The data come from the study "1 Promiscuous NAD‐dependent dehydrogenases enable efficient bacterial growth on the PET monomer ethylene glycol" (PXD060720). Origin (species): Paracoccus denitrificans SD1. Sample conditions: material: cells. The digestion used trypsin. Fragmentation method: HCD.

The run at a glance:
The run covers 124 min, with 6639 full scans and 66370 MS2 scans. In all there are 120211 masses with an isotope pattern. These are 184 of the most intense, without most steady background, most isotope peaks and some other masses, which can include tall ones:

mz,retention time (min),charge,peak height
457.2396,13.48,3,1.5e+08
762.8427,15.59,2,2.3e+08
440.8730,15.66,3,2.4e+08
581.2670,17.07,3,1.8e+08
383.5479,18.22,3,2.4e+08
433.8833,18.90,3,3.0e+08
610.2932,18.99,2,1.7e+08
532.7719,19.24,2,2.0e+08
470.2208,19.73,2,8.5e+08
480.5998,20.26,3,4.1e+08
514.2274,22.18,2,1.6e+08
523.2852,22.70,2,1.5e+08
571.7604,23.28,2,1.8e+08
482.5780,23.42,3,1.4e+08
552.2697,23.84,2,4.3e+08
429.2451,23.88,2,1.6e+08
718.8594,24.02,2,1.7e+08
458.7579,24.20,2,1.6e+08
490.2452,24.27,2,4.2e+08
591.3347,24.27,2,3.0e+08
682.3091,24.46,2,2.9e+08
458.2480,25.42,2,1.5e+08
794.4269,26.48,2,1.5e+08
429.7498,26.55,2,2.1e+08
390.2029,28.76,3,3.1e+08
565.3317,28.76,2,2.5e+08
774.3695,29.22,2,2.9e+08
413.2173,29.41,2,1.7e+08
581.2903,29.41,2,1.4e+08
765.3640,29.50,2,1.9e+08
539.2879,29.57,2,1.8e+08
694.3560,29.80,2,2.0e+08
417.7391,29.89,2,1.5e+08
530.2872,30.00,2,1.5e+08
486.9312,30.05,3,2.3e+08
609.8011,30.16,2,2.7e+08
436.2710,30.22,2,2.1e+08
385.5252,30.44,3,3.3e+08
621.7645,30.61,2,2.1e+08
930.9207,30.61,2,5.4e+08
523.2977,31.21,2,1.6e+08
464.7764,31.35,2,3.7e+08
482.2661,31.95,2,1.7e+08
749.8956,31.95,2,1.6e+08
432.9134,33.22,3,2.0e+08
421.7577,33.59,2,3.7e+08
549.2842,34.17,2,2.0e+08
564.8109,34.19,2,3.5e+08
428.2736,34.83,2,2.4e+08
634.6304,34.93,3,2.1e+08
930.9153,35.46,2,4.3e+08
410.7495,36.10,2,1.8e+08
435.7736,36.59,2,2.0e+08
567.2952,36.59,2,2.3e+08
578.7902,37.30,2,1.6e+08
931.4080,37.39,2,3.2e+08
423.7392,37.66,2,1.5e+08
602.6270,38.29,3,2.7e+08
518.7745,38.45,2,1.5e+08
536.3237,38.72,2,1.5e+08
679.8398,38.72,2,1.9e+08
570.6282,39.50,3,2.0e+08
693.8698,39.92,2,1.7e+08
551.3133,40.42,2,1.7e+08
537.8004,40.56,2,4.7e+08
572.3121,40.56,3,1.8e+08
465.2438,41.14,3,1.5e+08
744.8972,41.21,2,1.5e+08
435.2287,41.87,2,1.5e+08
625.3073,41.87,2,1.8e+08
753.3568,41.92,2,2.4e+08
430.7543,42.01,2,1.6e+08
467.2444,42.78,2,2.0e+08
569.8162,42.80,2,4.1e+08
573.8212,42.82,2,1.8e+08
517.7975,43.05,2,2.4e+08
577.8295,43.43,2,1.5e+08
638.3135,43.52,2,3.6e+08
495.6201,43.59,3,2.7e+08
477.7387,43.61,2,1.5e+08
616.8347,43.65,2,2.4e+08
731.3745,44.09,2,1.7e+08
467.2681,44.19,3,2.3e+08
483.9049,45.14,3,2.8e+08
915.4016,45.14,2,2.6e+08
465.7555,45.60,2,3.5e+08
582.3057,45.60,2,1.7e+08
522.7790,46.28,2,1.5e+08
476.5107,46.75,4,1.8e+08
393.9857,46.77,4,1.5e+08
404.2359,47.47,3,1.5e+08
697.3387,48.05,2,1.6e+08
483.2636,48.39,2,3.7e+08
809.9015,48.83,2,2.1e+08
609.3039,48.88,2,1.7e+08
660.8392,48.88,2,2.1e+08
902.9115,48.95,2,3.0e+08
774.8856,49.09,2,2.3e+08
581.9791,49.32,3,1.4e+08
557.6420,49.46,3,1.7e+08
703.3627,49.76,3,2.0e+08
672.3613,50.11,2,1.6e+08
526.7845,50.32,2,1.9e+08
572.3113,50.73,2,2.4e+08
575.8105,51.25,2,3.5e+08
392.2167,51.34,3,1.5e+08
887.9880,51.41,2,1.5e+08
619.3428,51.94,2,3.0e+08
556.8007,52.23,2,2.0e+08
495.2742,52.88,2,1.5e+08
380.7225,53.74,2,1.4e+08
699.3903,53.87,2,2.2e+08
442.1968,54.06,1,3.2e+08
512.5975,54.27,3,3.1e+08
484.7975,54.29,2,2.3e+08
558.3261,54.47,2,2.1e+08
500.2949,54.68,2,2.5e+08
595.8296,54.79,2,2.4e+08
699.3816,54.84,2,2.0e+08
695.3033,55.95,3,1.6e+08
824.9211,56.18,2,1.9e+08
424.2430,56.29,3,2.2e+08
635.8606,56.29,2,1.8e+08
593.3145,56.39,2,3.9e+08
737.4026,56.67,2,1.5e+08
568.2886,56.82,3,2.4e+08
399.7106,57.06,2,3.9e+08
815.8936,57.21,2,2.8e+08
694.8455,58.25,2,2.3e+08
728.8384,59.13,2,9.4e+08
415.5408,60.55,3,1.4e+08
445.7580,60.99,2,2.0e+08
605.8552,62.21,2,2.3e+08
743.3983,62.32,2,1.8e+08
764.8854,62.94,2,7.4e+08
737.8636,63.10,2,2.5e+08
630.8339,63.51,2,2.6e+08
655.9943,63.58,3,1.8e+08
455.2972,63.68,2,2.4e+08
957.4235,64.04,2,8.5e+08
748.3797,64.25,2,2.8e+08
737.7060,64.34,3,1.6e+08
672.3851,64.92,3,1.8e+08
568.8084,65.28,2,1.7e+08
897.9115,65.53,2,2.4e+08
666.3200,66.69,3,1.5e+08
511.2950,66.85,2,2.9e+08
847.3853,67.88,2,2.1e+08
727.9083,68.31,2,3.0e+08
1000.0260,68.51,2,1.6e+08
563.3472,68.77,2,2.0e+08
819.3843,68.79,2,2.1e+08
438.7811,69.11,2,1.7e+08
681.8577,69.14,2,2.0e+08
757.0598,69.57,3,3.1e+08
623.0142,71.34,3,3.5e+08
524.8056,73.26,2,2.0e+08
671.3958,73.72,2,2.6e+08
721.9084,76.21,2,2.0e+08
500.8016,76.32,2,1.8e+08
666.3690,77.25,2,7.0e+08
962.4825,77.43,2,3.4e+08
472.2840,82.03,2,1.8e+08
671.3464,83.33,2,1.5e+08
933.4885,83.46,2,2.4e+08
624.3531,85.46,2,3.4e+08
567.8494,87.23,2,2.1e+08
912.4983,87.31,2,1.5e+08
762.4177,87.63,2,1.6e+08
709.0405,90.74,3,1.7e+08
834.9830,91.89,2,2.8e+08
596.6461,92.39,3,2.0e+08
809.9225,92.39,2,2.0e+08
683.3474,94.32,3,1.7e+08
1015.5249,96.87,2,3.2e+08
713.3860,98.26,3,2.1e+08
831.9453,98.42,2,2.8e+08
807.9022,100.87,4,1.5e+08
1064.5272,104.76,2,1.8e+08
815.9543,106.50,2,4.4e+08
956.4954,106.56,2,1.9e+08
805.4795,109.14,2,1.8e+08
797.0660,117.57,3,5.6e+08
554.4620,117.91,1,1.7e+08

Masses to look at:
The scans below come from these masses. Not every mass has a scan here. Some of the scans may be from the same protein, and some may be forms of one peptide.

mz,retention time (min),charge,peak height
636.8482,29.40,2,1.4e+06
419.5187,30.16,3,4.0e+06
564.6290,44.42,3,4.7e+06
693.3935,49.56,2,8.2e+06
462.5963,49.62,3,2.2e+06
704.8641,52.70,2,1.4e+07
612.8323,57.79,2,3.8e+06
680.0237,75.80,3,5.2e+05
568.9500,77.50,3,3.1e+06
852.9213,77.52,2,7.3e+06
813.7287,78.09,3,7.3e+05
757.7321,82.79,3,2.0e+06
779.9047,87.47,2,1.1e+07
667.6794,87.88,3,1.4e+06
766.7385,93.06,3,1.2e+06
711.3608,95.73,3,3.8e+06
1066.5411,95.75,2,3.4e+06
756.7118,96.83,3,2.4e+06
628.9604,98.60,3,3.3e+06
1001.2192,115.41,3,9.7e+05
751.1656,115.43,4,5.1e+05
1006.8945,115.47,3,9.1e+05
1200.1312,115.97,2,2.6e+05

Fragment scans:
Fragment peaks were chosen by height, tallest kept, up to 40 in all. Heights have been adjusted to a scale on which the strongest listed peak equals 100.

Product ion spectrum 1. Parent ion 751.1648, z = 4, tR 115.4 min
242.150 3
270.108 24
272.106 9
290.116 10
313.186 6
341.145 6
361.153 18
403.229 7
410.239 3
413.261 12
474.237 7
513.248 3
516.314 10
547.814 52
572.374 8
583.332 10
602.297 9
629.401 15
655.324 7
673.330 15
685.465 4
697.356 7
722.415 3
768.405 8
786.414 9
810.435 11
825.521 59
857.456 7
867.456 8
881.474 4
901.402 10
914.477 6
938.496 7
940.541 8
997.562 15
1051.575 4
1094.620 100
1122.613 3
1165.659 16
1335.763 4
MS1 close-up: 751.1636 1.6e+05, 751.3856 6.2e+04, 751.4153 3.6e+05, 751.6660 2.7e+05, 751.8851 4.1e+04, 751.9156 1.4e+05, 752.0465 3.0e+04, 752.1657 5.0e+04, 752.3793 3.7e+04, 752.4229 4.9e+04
Best match: ASMAIGAALAGPALASEALGLAPGDPVLLVER
Est. probability: 0.99
Alternatives: n/a
Source protein: Transcriptional regulator, GntR family (Pden_2105, A1B3V3)
Annotation: internal-AIG = 242.150 | internal-PGD = 270.108 | b3-18 = 272.106 | b3 = 290.116 | internal-AIGA = 313.186 | internal-APGD = 341.145 | b4 = 361.153 | y3 = 403.229 | y7^2 = 413.261 | b5 = 474.237 | b6-18 = 513.248 | y4 = 516.314 | y10^2 = 547.814 | y11^2 = 583.332 | b7 = 602.297 | y5 = 629.401 | b8-18 = 655.324 | b8 = 673.330 | b9-18 = 768.405 | b9 = 786.414 | y7 = 825.521 | b10 = 857.456 | b11 = 914.477 | y8 = 940.541 | y9 = 997.562 | y10 = 1094.620 | y11 = 1165.659 | y13 = 1335.763

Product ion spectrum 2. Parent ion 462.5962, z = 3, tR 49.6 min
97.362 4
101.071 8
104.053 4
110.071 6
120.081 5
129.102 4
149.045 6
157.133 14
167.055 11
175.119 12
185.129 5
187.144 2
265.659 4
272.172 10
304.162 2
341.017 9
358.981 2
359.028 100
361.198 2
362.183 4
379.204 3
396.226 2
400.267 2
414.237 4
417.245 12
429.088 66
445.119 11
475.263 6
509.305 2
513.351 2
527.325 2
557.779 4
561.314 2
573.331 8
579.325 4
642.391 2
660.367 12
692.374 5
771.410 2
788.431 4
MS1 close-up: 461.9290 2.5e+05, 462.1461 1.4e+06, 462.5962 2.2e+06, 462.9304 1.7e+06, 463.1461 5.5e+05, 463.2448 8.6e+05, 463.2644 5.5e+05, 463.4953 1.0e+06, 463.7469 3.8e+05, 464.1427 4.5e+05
Best match: ALQTLAQSGVLER
Est. probability: 0.99
Alternatives: n/a
Source protein: Transcriptional regulator, GntR family (Pden_2105, A1B3V3)
Annotation: imm. Q = 101.071 | a2 = 157.133 | y1 = 175.119 | b2 = 185.129 | y2 = 304.162 | b4-18 = 396.226 | b4 = 414.237 | y3 = 417.245 | b5-18 = 509.305 | b5 = 527.325 | y5 = 573.331 | y6 = 660.367 | y7-17 = 771.410 | y7 = 788.431

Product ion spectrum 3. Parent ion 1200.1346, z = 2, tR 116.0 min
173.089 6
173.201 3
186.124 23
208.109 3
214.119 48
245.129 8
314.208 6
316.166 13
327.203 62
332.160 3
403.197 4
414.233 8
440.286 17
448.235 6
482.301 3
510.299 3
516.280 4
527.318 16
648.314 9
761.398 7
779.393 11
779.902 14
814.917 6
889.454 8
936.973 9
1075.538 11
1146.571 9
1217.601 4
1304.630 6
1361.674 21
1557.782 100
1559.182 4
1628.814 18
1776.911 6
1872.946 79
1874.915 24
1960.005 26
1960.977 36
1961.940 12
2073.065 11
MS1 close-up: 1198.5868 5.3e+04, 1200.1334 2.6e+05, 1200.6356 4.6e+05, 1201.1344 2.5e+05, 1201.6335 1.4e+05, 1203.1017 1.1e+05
Best match: NVILSPFAPVGSAAWQLAEAMAR
Est. probability: 0.99
Alternatives: n/a
Source protein: Precorrin-3B synthase (Pden_2533, A1B526)
Annotation: a2 = 186.124 | b2 = 214.119 | internal-PF = 245.129 | internal-ILS = 314.208 | internal-PFA = 316.166 | b3 = 327.203 | internal-SPF = 332.160 | internal-SPFA = 403.197 | b4 = 440.286 | y4 = 448.235 | b5-17 = 510.299 | b5 = 527.318 | y6 = 648.314 | y7 = 761.398 | y15^2 = 779.393 | y16^2 = 814.917 | y8 = 889.454 | y18^2 = 936.973 | y9 = 1075.538 | y10 = 1146.571 | y11 = 1217.601 | y12 = 1304.630 | y13 = 1361.674 | y15 = 1557.782 | y16 = 1628.814 | y18 = 1872.946 | y20 = 2073.065

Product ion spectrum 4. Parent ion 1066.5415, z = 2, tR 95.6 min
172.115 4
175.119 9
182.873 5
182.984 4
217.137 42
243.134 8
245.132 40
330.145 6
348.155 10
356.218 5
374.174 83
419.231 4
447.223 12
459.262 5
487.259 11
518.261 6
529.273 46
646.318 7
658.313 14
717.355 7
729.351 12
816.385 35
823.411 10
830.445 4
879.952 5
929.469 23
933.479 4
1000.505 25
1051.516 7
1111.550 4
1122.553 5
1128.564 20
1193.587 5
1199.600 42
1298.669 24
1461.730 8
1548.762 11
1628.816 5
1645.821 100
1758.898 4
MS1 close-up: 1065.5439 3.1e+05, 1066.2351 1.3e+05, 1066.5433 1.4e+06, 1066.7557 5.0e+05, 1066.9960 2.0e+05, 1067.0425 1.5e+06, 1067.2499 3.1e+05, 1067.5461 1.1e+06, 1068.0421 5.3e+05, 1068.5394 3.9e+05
Best match: MIELPSYVAQALSAEPQER
Est. probability: 0.99
Alternatives: n/a
Source protein: Transcriptional regulator, GntR family (Pden_2105, A1B3V3)
Annotation: y1 = 175.119 | a2 = 217.137 | internal-IE = 243.134 | b2 = 245.132 | internal-PSY-18 = 330.145 | internal-PSY = 348.155 | internal-IEL = 356.218 | b3 = 374.174 | internal-PSYV = 447.223 | a4 = 459.262 | b4 = 487.259 | internal-PSYVA = 518.261 | y4 = 529.273 | internal-PSYVAQ = 646.318 | y5 = 658.313 | y6 = 729.351 | y7 = 816.385 | y15^2 = 823.411 | y16^2 = 879.952 | y8 = 929.469 | b8 = 933.479 | y9 = 1000.505 | y10 = 1128.564 | y11 = 1199.600 | y12 = 1298.669 | y13 = 1461.730 | y14 = 1548.762 | y15 = 1645.821 | y16 = 1758.898

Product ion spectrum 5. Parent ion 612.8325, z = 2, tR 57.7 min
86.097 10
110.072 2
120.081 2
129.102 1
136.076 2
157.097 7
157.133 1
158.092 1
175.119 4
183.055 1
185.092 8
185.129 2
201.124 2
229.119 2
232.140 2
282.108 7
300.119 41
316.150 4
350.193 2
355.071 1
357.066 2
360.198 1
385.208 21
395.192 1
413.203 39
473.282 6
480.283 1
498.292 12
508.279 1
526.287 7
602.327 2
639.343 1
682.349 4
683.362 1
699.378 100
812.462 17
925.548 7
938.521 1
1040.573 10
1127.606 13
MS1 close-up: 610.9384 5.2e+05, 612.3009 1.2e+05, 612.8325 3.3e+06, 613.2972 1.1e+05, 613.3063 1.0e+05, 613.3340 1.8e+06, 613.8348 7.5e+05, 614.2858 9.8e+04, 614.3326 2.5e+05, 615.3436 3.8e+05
Best match: PSDLLPELQGR
Est. probability: 0.90
Alternatives: n/a
Annotation: imm. L/I = 86.097 | a2 = 157.097 | y1-17 = 158.092 | y1 = 175.119 | b2 = 185.092 | internal-DL-28 = 201.124 | internal-DL = 229.119 | y2 = 232.140 | b3-18 = 282.108 | b3 = 300.119 | internal-SDL = 316.150 | y6^2 = 350.193 | y3 = 360.198 | a4 = 385.208 | b4-18 = 395.192 | b4 = 413.203 | y4 = 473.282 | a5 = 498.292 | b5-18 = 508.279 | b5 = 526.287 | y5 = 602.327 | y6-17 = 682.349 | y6 = 699.378 | y7 = 812.462 | y8 = 925.548 | y9 = 1040.573 | y10 = 1127.606

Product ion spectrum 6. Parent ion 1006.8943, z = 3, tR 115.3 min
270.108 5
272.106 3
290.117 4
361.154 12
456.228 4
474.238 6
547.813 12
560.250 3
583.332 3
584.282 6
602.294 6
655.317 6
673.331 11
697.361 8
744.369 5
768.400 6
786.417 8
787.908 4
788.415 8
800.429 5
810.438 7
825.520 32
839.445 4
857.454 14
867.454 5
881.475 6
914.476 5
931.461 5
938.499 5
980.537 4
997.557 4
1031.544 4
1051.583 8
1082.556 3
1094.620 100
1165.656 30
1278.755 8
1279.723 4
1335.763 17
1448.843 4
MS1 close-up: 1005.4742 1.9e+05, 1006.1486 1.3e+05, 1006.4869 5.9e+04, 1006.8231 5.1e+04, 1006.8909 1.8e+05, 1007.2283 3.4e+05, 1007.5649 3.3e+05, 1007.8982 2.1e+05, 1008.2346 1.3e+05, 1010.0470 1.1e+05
Best match: ASMAIGAALAGP[Oxidation]ALASEALGLAPGDPVLLVER with an M+1 precursor
Est. probability: 0.90
Alternatives: n/a
Source protein: Transcriptional regulator, GntR family (Pden_2105, A1B3V3)
Annotation: internal-PGD = 270.108 | b3-18 = 272.106 | b3 = 290.117 | b4 = 361.154 | b5-18 = 456.228 | b5 = 474.238 | y10^2 = 547.813 | y11^2 = 583.332 | b7-18 = 584.282 | b7 = 602.294 | b8-18 = 655.317 | b8 = 673.331 | b9-18 = 768.400 | b9 = 786.417 | y7 = 825.520 | b10-18 = 839.445 | b10 = 857.454 | b11 = 914.476 | y9-17 = 980.537 | y10 = 1094.620 | y11 = 1165.656 | y13 = 1335.763 | y14 = 1448.843

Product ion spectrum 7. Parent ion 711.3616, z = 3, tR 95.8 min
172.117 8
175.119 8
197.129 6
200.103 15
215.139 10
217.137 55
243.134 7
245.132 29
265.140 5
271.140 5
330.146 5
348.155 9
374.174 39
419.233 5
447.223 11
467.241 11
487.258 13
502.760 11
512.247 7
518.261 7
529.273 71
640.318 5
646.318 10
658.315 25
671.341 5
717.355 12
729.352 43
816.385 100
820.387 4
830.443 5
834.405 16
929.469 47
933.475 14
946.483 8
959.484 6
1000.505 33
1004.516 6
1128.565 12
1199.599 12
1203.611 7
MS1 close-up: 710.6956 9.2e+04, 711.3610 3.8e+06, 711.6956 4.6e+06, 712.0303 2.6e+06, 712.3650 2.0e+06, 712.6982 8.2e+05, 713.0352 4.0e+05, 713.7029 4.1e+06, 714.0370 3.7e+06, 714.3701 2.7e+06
Same neutral mass as scan 4, in a different charge state and at about the same time. Shared peaks include scan 4's y4, y5, y6, y7, y8, y9, y10 and y11.
Best match: MIELPSYVAQALSAEPQER
Est. probability: 0.99
Alternatives: n/a
Source protein: Transcriptional regulator, GntR family (Pden_2105, A1B3V3)
Annotation: y1 = 175.119 | internal-AQ = 200.103 | internal-IE-28 = 215.139 | a2 = 217.137 | internal-IE = 243.134 | b2 = 245.132 | y4^2 = 265.140 | internal-AQA = 271.140 | internal-PSY-18 = 330.146 | internal-PSY = 348.155 | b3 = 374.174 | internal-PSYV = 447.223 | b4 = 487.258 | y4-17 = 512.247 | internal-PSYVA = 518.261 | y4 = 529.273 | internal-PSYVAQ = 646.318 | y5 = 658.315 | b6 = 671.341 | y6 = 729.352 | y7 = 816.385 | b7 = 834.405 | y8 = 929.469 | b8 = 933.475 | y9 = 1000.505 | b9 = 1004.516 | y10 = 1128.565 | y11 = 1199.599 | b11 = 1203.611

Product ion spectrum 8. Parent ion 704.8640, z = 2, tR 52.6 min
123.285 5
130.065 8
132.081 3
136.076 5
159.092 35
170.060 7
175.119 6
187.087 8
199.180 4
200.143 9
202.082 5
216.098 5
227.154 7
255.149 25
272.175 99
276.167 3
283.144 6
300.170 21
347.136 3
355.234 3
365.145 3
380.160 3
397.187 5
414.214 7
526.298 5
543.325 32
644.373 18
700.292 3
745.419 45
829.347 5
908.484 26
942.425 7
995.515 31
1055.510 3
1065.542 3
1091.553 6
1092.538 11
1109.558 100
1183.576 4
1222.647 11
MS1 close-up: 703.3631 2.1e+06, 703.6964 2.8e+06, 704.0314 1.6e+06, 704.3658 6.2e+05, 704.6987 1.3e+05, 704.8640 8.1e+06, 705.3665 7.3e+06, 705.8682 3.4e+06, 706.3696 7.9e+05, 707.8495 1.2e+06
Best match: WINSYTTPGLTR
Est. probability: 0.99
Alternatives: n/a
Source protein: Transcriptional regulator, GntR family (Pden_2105, A1B3V3)
Annotation: imm. Y = 136.076 | imm. W = 159.092 | y1 = 175.119 | internal-NS = 202.082 | a2 = 272.175 | y2 = 276.167 | b2 = 300.170 | internal-NSY-18 = 347.136 | internal-NSY = 365.145 | b3-17 = 397.187 | b3 = 414.214 | y5-17 = 526.298 | y5 = 543.325 | y6 = 644.373 | y7 = 745.419 | y8 = 908.484 | y9 = 995.515 | y10-18 = 1091.553 | y10-17 = 1092.538 | y10 = 1109.558 | y11 = 1222.647
Probably co-isolated: LLGAIIEASHDDR [z=2] - b4 = 355.234 | y7 = 829.347 | y8 = 942.425 | y9 = 1055.510 | y11 = 1183.576

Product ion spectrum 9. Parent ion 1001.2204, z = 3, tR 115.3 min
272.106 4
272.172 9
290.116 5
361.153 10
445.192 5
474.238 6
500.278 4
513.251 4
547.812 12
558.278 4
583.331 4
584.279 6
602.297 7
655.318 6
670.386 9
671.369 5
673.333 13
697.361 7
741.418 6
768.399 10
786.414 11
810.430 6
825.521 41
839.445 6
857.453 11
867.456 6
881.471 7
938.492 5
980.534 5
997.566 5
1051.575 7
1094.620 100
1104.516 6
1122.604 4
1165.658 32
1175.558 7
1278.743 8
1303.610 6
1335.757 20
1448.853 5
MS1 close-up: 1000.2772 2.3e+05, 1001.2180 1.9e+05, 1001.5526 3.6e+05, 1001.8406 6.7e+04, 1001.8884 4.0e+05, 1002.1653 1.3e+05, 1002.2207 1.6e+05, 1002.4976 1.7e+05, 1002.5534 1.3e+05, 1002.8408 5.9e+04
Same neutral mass as scan 1, in a different charge state and at about the same time. Shared peaks include scan 1's b10, y7, y9, y10, y10^2, y11, y11^2 and y13.
Best match: ASMAIGAALAGPALASEALGLAPGDPVLLVER
Est. probability: 0.90
Alternatives: n/a
Source protein: Transcriptional regulator, GntR family (Pden_2105, A1B3V3)
Annotation: b3-18 = 272.106 | b3 = 290.116 | b4 = 361.153 | b5 = 474.238 | b6-18 = 513.251 | y10^2 = 547.812 | y11^2 = 583.331 | b7 = 602.297 | b8-18 = 655.318 | b8 = 673.333 | b9-18 = 768.399 | b9 = 786.414 | y7 = 825.521 | b10-18 = 839.445 | b10 = 857.453 | y9-17 = 980.534 | y9 = 997.566 | y10 = 1094.620 | y11 = 1165.658 | y12 = 1278.743 | y13 = 1335.757 | y14 = 1448.853

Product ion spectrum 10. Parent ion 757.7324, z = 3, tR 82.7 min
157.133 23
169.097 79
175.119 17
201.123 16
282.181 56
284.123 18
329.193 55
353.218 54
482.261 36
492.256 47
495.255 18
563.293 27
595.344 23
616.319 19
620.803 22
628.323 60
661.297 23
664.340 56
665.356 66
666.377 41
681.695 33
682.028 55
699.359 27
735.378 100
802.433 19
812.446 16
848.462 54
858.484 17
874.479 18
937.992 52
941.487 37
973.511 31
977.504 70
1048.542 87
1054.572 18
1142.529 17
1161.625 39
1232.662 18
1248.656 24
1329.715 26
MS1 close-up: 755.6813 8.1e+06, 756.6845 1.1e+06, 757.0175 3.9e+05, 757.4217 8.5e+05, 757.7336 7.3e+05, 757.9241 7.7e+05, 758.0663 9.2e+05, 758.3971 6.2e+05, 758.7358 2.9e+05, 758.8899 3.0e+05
Best match: unknown

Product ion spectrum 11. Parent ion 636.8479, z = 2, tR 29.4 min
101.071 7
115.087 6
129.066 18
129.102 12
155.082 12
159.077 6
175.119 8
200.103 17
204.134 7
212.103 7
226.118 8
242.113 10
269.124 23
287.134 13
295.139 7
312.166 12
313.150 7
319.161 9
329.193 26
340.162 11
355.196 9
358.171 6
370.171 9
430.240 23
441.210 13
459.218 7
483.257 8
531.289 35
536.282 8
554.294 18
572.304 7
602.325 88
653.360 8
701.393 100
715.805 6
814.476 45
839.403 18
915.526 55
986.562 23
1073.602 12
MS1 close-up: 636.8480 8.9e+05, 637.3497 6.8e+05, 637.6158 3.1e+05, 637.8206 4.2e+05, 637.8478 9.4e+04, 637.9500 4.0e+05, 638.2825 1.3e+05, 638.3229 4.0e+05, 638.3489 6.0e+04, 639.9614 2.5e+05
Best match: GAASATLVATTPGR
Est. probability: 0.99
Alternatives: n/a
Source protein: Precorrin-3B synthase (Pden_2533, A1B526)
Annotation: a2 = 101.071 | b2 = 129.066 | internal-PG = 155.082 | internal-AS = 159.077 | y1 = 175.119 | b3 = 200.103 | b4-18 = 269.124 | b4 = 287.134 | y3-17 = 312.166 | y3 = 329.193 | b5-18 = 340.162 | b5 = 358.171 | y4 = 430.240 | b6-18 = 441.210 | b6 = 459.218 | y5 = 531.289 | b7-18 = 554.294 | b7 = 572.304 | y6 = 602.325 | b8-18 = 653.360 | y7 = 701.393 | y8 = 814.476 | y9 = 915.526 | y10 = 986.562 | y11 = 1073.602

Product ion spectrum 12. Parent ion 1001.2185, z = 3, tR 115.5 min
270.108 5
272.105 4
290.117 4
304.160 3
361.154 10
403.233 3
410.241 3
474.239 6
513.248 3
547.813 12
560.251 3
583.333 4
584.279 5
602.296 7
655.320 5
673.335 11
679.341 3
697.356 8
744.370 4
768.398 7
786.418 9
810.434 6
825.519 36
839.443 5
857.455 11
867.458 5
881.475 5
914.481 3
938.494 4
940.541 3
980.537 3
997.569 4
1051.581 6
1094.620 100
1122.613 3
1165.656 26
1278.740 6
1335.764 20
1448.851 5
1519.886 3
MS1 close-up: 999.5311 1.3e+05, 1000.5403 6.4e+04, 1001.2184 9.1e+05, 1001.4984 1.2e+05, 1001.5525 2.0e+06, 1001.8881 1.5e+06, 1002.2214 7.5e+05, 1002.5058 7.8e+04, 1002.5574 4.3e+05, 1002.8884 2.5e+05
Same neutral mass as scan 1, at another charge and at about the same time. The peaks in common include that scan's y7, y8, y9, y10, y10^2, y11, y11^2 and y13.
Best match: ASMAIGAALAGPALASEALGLAPGDPVLLVER
Est. probability: 0.99
Alternatives: n/a
Source protein: Transcriptional regulator, GntR family (Pden_2105, A1B3V3)
Annotation: internal-PGD = 270.108 | b3-18 = 272.105 | b3 = 290.117 | y2 = 304.160 | b4 = 361.154 | y3 = 403.233 | b5 = 474.239 | b6-18 = 513.248 | y10^2 = 547.813 | y11^2 = 583.333 | b7 = 602.296 | b8-18 = 655.320 | b8 = 673.335 | b9 = 786.418 | y7 = 825.519 | b10-18 = 839.443 | b10 = 857.455 | b11 = 914.481 | y8 = 940.541 | y9-17 = 980.537 | y9 = 997.569 | y10 = 1094.620 | y11 = 1165.656 | y12 = 1278.740 | y13 = 1335.764 | y14 = 1448.851 | y15 = 1519.886

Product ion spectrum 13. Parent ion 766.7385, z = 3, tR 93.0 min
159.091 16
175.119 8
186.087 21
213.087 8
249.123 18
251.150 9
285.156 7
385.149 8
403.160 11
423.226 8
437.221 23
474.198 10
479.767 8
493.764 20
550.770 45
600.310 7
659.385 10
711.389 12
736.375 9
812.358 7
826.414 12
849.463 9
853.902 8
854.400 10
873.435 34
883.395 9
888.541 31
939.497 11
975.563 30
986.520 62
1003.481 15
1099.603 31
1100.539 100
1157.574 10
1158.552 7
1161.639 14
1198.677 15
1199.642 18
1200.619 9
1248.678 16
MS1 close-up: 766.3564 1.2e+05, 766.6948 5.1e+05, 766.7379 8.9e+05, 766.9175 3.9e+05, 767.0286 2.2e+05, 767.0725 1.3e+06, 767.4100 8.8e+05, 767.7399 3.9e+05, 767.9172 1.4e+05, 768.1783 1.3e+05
Best match: LHPQGPGWLIVPDGGDWALAAK
Est. probability: 0.90
Alternatives: n/a
Source protein: Precorrin-3B synthase (Pden_2533, A1B526)
Annotation: imm. W = 159.091 | internal-PD = 213.087 | b2 = 251.150 | b8^2 = 437.221 | b9^2 = 493.764 | y11^2 = 550.770 | y12^2 = 600.310 | y6 = 659.385 | b8 = 873.435 | b9 = 986.520 | y10 = 1003.481 | b10 = 1099.603 | y11 = 1100.539 | b11 = 1198.677
Probably co-isolated: ANVSWSPGSLVLFR [z=2] - y1 = 175.119 | b2 = 186.087 | b3 = 285.156 | y9 = 975.563 | y10 = 1161.639 | y11 = 1248.678

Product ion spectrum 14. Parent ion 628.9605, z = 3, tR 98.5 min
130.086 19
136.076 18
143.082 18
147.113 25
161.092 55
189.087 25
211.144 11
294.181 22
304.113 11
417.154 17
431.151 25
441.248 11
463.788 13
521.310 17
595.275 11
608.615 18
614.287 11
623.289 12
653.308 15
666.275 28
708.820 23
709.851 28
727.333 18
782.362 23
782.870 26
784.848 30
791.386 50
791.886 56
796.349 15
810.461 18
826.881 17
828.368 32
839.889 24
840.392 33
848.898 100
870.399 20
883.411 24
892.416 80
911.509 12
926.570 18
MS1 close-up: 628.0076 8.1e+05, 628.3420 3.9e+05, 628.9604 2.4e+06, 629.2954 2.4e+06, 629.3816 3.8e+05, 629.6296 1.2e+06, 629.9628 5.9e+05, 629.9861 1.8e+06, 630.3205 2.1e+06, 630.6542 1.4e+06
Best match: unidentified

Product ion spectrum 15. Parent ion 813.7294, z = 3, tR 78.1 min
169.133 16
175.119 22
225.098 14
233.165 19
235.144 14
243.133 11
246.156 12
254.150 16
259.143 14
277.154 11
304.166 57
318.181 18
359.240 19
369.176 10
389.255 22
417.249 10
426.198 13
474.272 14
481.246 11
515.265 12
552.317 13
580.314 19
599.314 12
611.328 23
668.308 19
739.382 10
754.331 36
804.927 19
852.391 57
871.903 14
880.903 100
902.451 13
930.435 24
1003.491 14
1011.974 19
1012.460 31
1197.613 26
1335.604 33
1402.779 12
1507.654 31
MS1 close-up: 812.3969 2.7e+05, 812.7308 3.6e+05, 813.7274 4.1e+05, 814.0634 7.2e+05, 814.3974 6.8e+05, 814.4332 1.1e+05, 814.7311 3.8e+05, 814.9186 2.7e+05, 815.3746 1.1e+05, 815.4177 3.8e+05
Best match: not identified

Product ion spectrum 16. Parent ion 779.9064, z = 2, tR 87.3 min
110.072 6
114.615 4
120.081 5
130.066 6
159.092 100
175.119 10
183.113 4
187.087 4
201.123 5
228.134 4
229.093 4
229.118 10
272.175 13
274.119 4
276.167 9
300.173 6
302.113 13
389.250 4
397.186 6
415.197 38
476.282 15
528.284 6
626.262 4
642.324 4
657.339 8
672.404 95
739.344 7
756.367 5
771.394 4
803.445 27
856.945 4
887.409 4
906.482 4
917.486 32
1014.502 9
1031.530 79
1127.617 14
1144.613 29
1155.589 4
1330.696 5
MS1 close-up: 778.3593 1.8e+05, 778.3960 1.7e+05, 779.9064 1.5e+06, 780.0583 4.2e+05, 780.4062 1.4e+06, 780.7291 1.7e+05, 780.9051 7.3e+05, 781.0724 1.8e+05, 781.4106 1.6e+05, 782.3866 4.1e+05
Best match: IDWLNNMPVSLTR
Est. probability: 0.99
Alternatives: n/a
Source protein: Transcriptional regulator, GntR family (Pden_2105, A1B3V3)
Annotation: imm. W = 159.092 | y1 = 175.119 | a2 = 201.123 | internal-LN = 228.134 | internal-NN = 229.093 | b2 = 229.118 | internal-WL-28 = 272.175 | internal-DW-28 = 274.119 | y2 = 276.167 | internal-WL = 300.173 | internal-DW = 302.113 | y3 = 389.250 | b3-18 = 397.186 | b3 = 415.197 | y4 = 476.282 | b4 = 528.284 | b5 = 642.324 | y11-17^2 = 657.339 | y6 = 672.404 | b6-17 = 739.344 | b6 = 756.367 | precursor-17^2 = 771.394 | y7 = 803.445 | b7 = 887.409 | y8 = 917.486 | y9-17 = 1014.502 | y9 = 1031.530 | y10 = 1144.613 | y11 = 1330.696

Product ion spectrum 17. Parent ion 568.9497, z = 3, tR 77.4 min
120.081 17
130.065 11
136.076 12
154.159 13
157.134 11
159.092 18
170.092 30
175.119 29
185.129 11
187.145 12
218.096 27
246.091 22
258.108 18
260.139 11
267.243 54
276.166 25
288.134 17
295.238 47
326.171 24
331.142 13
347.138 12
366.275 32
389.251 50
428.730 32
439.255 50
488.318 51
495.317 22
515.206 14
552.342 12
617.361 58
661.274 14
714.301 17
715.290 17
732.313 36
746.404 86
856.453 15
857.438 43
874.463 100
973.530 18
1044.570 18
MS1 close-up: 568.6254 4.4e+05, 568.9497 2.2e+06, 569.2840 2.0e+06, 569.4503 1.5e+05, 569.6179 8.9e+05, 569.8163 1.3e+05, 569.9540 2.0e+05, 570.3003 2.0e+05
Best match: NMTWQAVQEEVLTR
Est. probability: 0.99
Alternatives: n/a
Source protein: Transcriptional regulator, GntR family (Pden_2105, A1B3V3)
Annotation: imm. W = 159.092 | y1 = 175.119 | a2 = 218.096 | b2 = 246.091 | internal-QE = 258.108 | internal-TW-28 = 260.139 | y2 = 276.166 | internal-TW = 288.134 | b3 = 347.138 | y3 = 389.251 | y7-18^2 = 428.730 | y4 = 488.318 | b4-18 = 515.206 | y5 = 617.361 | b5 = 661.274 | b6-18 = 714.301 | b6-17 = 715.290 | b6 = 732.313 | y6 = 746.404 | y7-18 = 856.453 | y7-17 = 857.438 | y7 = 874.463 | y8 = 973.530 | y9 = 1044.570

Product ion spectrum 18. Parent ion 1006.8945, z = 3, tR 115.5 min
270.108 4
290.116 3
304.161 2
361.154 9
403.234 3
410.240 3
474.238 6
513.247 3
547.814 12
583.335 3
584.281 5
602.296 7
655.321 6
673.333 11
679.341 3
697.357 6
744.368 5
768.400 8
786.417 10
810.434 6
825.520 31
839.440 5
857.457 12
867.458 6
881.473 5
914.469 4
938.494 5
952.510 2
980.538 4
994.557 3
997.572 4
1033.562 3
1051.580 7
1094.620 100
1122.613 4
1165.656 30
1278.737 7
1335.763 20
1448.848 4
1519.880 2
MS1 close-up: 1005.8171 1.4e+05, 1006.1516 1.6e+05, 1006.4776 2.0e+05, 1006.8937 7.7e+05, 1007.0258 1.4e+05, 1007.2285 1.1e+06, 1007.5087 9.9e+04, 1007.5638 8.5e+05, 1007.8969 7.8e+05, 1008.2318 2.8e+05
Best match: ASMAIGAALAGP[Oxidation]ALASEALGLAPGDPVLLVER with an M+1 precursor
Est. probability: 0.90
Alternatives: n/a
Source protein: Transcriptional regulator, GntR family (Pden_2105, A1B3V3)
Annotation: internal-PGD = 270.108 | b3 = 290.116 | y2 = 304.161 | b4 = 361.154 | y3 = 403.234 | b5 = 474.238 | b6-18 = 513.247 | y10^2 = 547.814 | y11^2 = 583.335 | b7-18 = 584.281 | b7 = 602.296 | b8-18 = 655.321 | b8 = 673.333 | b9-18 = 768.400 | b9 = 786.417 | y7 = 825.520 | b10-18 = 839.440 | b10 = 857.457 | b11 = 914.469 | y9-17 = 980.538 | y9 = 997.572 | y10 = 1094.620 | y11 = 1165.656 | y12 = 1278.737 | y13 = 1335.763 | y14 = 1448.848 | y15 = 1519.880

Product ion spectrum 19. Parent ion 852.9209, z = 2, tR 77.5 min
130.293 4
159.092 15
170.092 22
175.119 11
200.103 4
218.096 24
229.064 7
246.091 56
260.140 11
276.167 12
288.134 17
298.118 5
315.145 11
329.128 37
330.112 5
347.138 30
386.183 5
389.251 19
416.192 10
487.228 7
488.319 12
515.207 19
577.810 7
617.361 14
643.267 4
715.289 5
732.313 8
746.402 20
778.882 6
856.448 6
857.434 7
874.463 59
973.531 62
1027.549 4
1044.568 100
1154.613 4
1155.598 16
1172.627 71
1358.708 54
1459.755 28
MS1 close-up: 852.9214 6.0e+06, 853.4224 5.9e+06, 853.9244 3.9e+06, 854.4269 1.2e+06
The same neutral mass as scan 17, in a different charge state and at about the same time. Shared peaks include that scan's y2, y3, y4, y5, y6, y7, y8 and y9.
Best match: NMTWQAVQEEVLTR
Est. probability: 0.99
Alternatives: n/a
Source protein: Transcriptional regulator, GntR family (Pden_2105, A1B3V3)
Annotation: imm. W = 159.092 | y1 = 175.119 | internal-QA = 200.103 | a2 = 218.096 | b2-17 = 229.064 | b2 = 246.091 | internal-TW-28 = 260.140 | y2 = 276.167 | internal-TW = 288.134 | internal-WQ = 315.145 | b3-18 = 329.128 | b3-17 = 330.112 | b3 = 347.138 | internal-WQA = 386.183 | y3 = 389.251 | internal-TWQ = 416.192 | internal-TWQA = 487.228 | y4 = 488.319 | b4-18 = 515.207 | y10-18^2 = 577.810 | y5 = 617.361 | b5-18 = 643.267 | b6-17 = 715.289 | b6 = 732.313 | y6 = 746.402 | y7-18 = 856.448 | y7-17 = 857.434 | y7 = 874.463 | y8 = 973.531 | y9-17 = 1027.549 | y9 = 1044.568 | y10-18 = 1154.613 | y10-17 = 1155.598 | y10 = 1172.627 | y11 = 1358.708 | y12 = 1459.755

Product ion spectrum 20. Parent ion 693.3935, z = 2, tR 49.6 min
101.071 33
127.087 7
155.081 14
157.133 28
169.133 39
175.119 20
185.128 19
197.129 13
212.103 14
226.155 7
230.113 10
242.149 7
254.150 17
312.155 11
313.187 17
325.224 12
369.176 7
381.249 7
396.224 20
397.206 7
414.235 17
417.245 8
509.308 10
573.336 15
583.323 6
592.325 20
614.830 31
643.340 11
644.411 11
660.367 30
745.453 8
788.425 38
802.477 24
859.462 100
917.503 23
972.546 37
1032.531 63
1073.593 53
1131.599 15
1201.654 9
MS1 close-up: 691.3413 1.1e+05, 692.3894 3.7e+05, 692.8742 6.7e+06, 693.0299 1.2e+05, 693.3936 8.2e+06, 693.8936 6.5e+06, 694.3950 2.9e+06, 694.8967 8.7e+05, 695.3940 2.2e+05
The same neutral mass as scan 2, at another charge and at about the same time. The peaks in common include that scan's b2, b4, y1, y3, y5, y6 and y7.
Best match: ALQTLAQSGVLER
Est. probability: 0.99
Alternatives: n/a
Source protein: Transcriptional regulator, GntR family (Pden_2105, A1B3V3)
Annotation: imm. Q = 101.071 | a2 = 157.133 | y1 = 175.119 | b2 = 185.128 | internal-QT-18 = 212.103 | internal-QT = 230.113 | internal-LQ = 242.149 | b3 = 313.187 | b4-18 = 396.224 | b4-17 = 397.206 | b4 = 414.235 | y3 = 417.245 | b5-18 = 509.308 | y5 = 573.336 | y11-18^2 = 592.325 | y6-17 = 643.340 | y6 = 660.367 | y7 = 788.425 | y8 = 859.462 | y9 = 972.546 | y10 = 1073.593 | y11 = 1201.654
Probably co-isolated: VGPVDDGTTAALIR [z=2] - b3 = 254.150 | y6 = 644.411 | y7 = 745.453 | y8 = 802.477 | y9 = 917.503 | y10 = 1032.531 | y11 = 1131.599

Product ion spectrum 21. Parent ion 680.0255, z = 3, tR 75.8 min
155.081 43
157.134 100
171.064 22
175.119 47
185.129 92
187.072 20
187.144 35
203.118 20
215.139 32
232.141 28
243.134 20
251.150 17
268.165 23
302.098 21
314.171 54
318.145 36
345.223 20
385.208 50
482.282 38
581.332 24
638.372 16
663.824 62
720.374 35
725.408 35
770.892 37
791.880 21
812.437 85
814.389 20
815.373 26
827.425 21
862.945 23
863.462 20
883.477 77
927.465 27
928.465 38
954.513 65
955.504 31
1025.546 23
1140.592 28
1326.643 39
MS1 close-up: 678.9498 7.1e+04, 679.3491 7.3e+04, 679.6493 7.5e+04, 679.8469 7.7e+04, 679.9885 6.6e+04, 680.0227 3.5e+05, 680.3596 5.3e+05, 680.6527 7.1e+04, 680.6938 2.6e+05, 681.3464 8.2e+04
Best match: ALEALTLGEDAAASSGVHLGR
Est. probability: 0.99
Alternatives: n/a
Source protein: Transport system permease protein (Pden_4384, A1BAA4)
Annotation: a2 = 157.134 | y1 = 175.119 | b2 = 185.129 | internal-GE = 187.072 | internal-LT-28 = 187.144 | internal-LT = 215.139 | y2 = 232.141 | internal-LE = 243.134 | internal-HL = 251.150 | internal-GED = 302.098 | b3 = 314.171 | y3 = 345.223 | b4 = 385.208 | y4 = 482.282 | b6-18 = 581.332 | y6 = 638.372 | y14^2 = 663.824 | y15^2 = 720.374 | y7 = 725.408 | y16^2 = 770.892 | y8 = 812.437 | y17^2 = 827.425 | y18^2 = 862.945 | y9 = 883.477 | y19^2 = 927.465 | y10 = 954.513 | y11 = 1025.546 | y12 = 1140.592 | y14 = 1326.643

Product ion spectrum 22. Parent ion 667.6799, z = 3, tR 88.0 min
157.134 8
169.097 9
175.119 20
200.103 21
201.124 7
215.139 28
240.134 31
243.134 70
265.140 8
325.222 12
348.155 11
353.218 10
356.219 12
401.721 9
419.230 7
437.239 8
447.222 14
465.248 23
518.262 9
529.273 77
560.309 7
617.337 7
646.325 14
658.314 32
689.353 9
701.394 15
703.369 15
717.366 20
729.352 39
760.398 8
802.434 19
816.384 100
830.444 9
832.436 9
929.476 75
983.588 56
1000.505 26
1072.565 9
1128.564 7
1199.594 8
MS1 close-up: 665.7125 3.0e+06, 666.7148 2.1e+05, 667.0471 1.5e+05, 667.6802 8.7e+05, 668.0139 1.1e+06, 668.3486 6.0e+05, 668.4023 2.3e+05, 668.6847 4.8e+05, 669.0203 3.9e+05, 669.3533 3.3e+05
Relative to scan 7, the neutral mass is about 131.05 Da lighter. Shared peaks include that scan's y4^2, y5, y6, y7, y8, y9, y10 and y11. Shifted by that mass: that scan's b3 to 243.134 (b2 here), b4 to 356.219 (b3 here), b7 to 703.369 (b6 here), b8 to 802.434 (b7 here), b11 to 1072.565 (b10 here).
Best match: IELPSYVAQALSAEPQER
Est. probability: 0.99
Alternatives: n/a
Source protein: Transcriptional regulator, GntR family (Pden_2105, A1B3V3)
Annotation: y1 = 175.119 | internal-AQ = 200.103 | internal-LS = 201.124 | a2 = 215.139 | b2 = 243.134 | y4^2 = 265.140 | internal-PSY = 348.155 | b3 = 356.219 | internal-PSYV = 447.222 | internal-PSYVA = 518.262 | y4 = 529.273 | y5 = 658.314 | b6 = 703.369 | y6 = 729.352 | b7 = 802.434 | y7 = 816.384 | y8 = 929.476 | y9 = 1000.505 | b10 = 1072.565 | y10 = 1128.564 | y11 = 1199.594

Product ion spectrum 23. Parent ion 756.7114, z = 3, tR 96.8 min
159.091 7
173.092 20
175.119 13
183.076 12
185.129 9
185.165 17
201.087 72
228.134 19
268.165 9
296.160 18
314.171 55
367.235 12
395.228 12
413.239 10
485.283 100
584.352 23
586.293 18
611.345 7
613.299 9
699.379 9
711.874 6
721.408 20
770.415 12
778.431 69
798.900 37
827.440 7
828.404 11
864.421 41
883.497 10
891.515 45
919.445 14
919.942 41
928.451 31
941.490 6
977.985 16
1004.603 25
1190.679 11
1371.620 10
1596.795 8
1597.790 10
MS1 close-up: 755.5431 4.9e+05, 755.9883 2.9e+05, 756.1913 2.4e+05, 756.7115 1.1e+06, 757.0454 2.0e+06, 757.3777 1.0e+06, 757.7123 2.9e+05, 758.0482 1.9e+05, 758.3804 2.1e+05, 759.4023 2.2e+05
Best match: EALVQMSSCEWLLGHVPVNR
Est. probability: 0.90
Alternatives: n/a
Source protein: Transcriptional regulator, GntR family (Pden_2105, A1B3V3)
Annotation: imm. W = 159.091 | a2 = 173.092 | y1 = 175.119 | b2-18 = 183.076 | internal-AL = 185.129 | b2 = 201.087 | internal-VQ = 228.134 | b3-18 = 296.160 | b3 = 314.171 | b4-18 = 395.228 | b4 = 413.239 | y4 = 485.283 | y5 = 584.352 | y12^2 = 711.874 | y6 = 721.408 | y7 = 778.431 | y14^2 = 798.900 | y15^2 = 864.421 | y8 = 891.515 | y16-18^2 = 919.445 | y16-17^2 = 919.942 | y16^2 = 928.451 | y17^2 = 977.985 | y9 = 1004.603 | y10 = 1190.679 | y14 = 1596.795 | y14 isotope = 1597.790

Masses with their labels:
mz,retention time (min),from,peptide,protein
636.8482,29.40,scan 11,GAASATLVATTPGR,Precorrin-3B synthase (A1B526)
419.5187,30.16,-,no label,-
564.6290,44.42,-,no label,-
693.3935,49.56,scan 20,ALQTLAQSGVLER,"Transcriptional regulator, GntR family (A1B3V3)"
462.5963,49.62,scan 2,ALQTLAQSGVLER,"Transcriptional regulator, GntR family (A1B3V3)"
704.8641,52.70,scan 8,WINSYTTPGLTR,"Transcriptional regulator, GntR family (A1B3V3)"
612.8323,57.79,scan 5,PSDLLPELQGR,-
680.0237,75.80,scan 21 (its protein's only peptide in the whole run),ALEALTLGEDAAASSGVHLGR,Transport system permease protein (A1BAA4) (rests on one peptide)
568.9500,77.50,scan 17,NMTWQAVQEEVLTR,"Transcriptional regulator, GntR family (A1B3V3)"
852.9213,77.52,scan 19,NMTWQAVQEEVLTR,"Transcriptional regulator, GntR family (A1B3V3)"
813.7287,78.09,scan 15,no label,-
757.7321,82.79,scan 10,no label,-
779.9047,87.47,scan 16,IDWLNNMPVSLTR,"Transcriptional regulator, GntR family (A1B3V3)"
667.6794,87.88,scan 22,IELPSYVAQALSAEPQER,"Transcriptional regulator, GntR family (A1B3V3)"
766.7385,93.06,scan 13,LHPQGPGWLIVPDGGDWALAAK,Precorrin-3B synthase (A1B526)
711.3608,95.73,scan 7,MIELPSYVAQALSAEPQER,"Transcriptional regulator, GntR family (A1B3V3)"
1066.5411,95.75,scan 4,MIELPSYVAQALSAEPQER,"Transcriptional regulator, GntR family (A1B3V3)"
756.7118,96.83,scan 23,EALVQMSSCEWLLGHVPVNR,"Transcriptional regulator, GntR family (A1B3V3)"
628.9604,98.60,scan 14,no label,-
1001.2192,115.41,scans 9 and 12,ASMAIGAALAGPALASEALGLAPGDPVLLVER,"Transcriptional regulator, GntR family (A1B3V3)"
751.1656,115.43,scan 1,ASMAIGAALAGPALASEALGLAPGDPVLLVER,"Transcriptional regulator, GntR family (A1B3V3)"
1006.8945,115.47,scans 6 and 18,ASMAIGAALAGP[Oxidation]ALASEALGLAPGDPVLLVER with an M+1 precursor,"Transcriptional regulator, GntR family (A1B3V3)"
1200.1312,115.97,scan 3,NVILSPFAPVGSAAWQLAEAMAR,Precorrin-3B synthase (A1B526)

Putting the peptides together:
- Scans 1, 2, 4, 6, 7, 8, 9, 12, 16, 17, 18, 19, 20, 22 and 23: 8 peptides of Transcriptional regulator, GntR family (Pden_2105, A1B3V3). These scans cover residues 1-19, 23-36, 68-80 and 160-236 of its 249 residues.
- Scans 3, 11 and 13: 3 peptides of Precorrin-3B synthase (Pden_2533, A1B526). These scans cover residues 95-117, 151-172 and 349-362 of its 387 residues.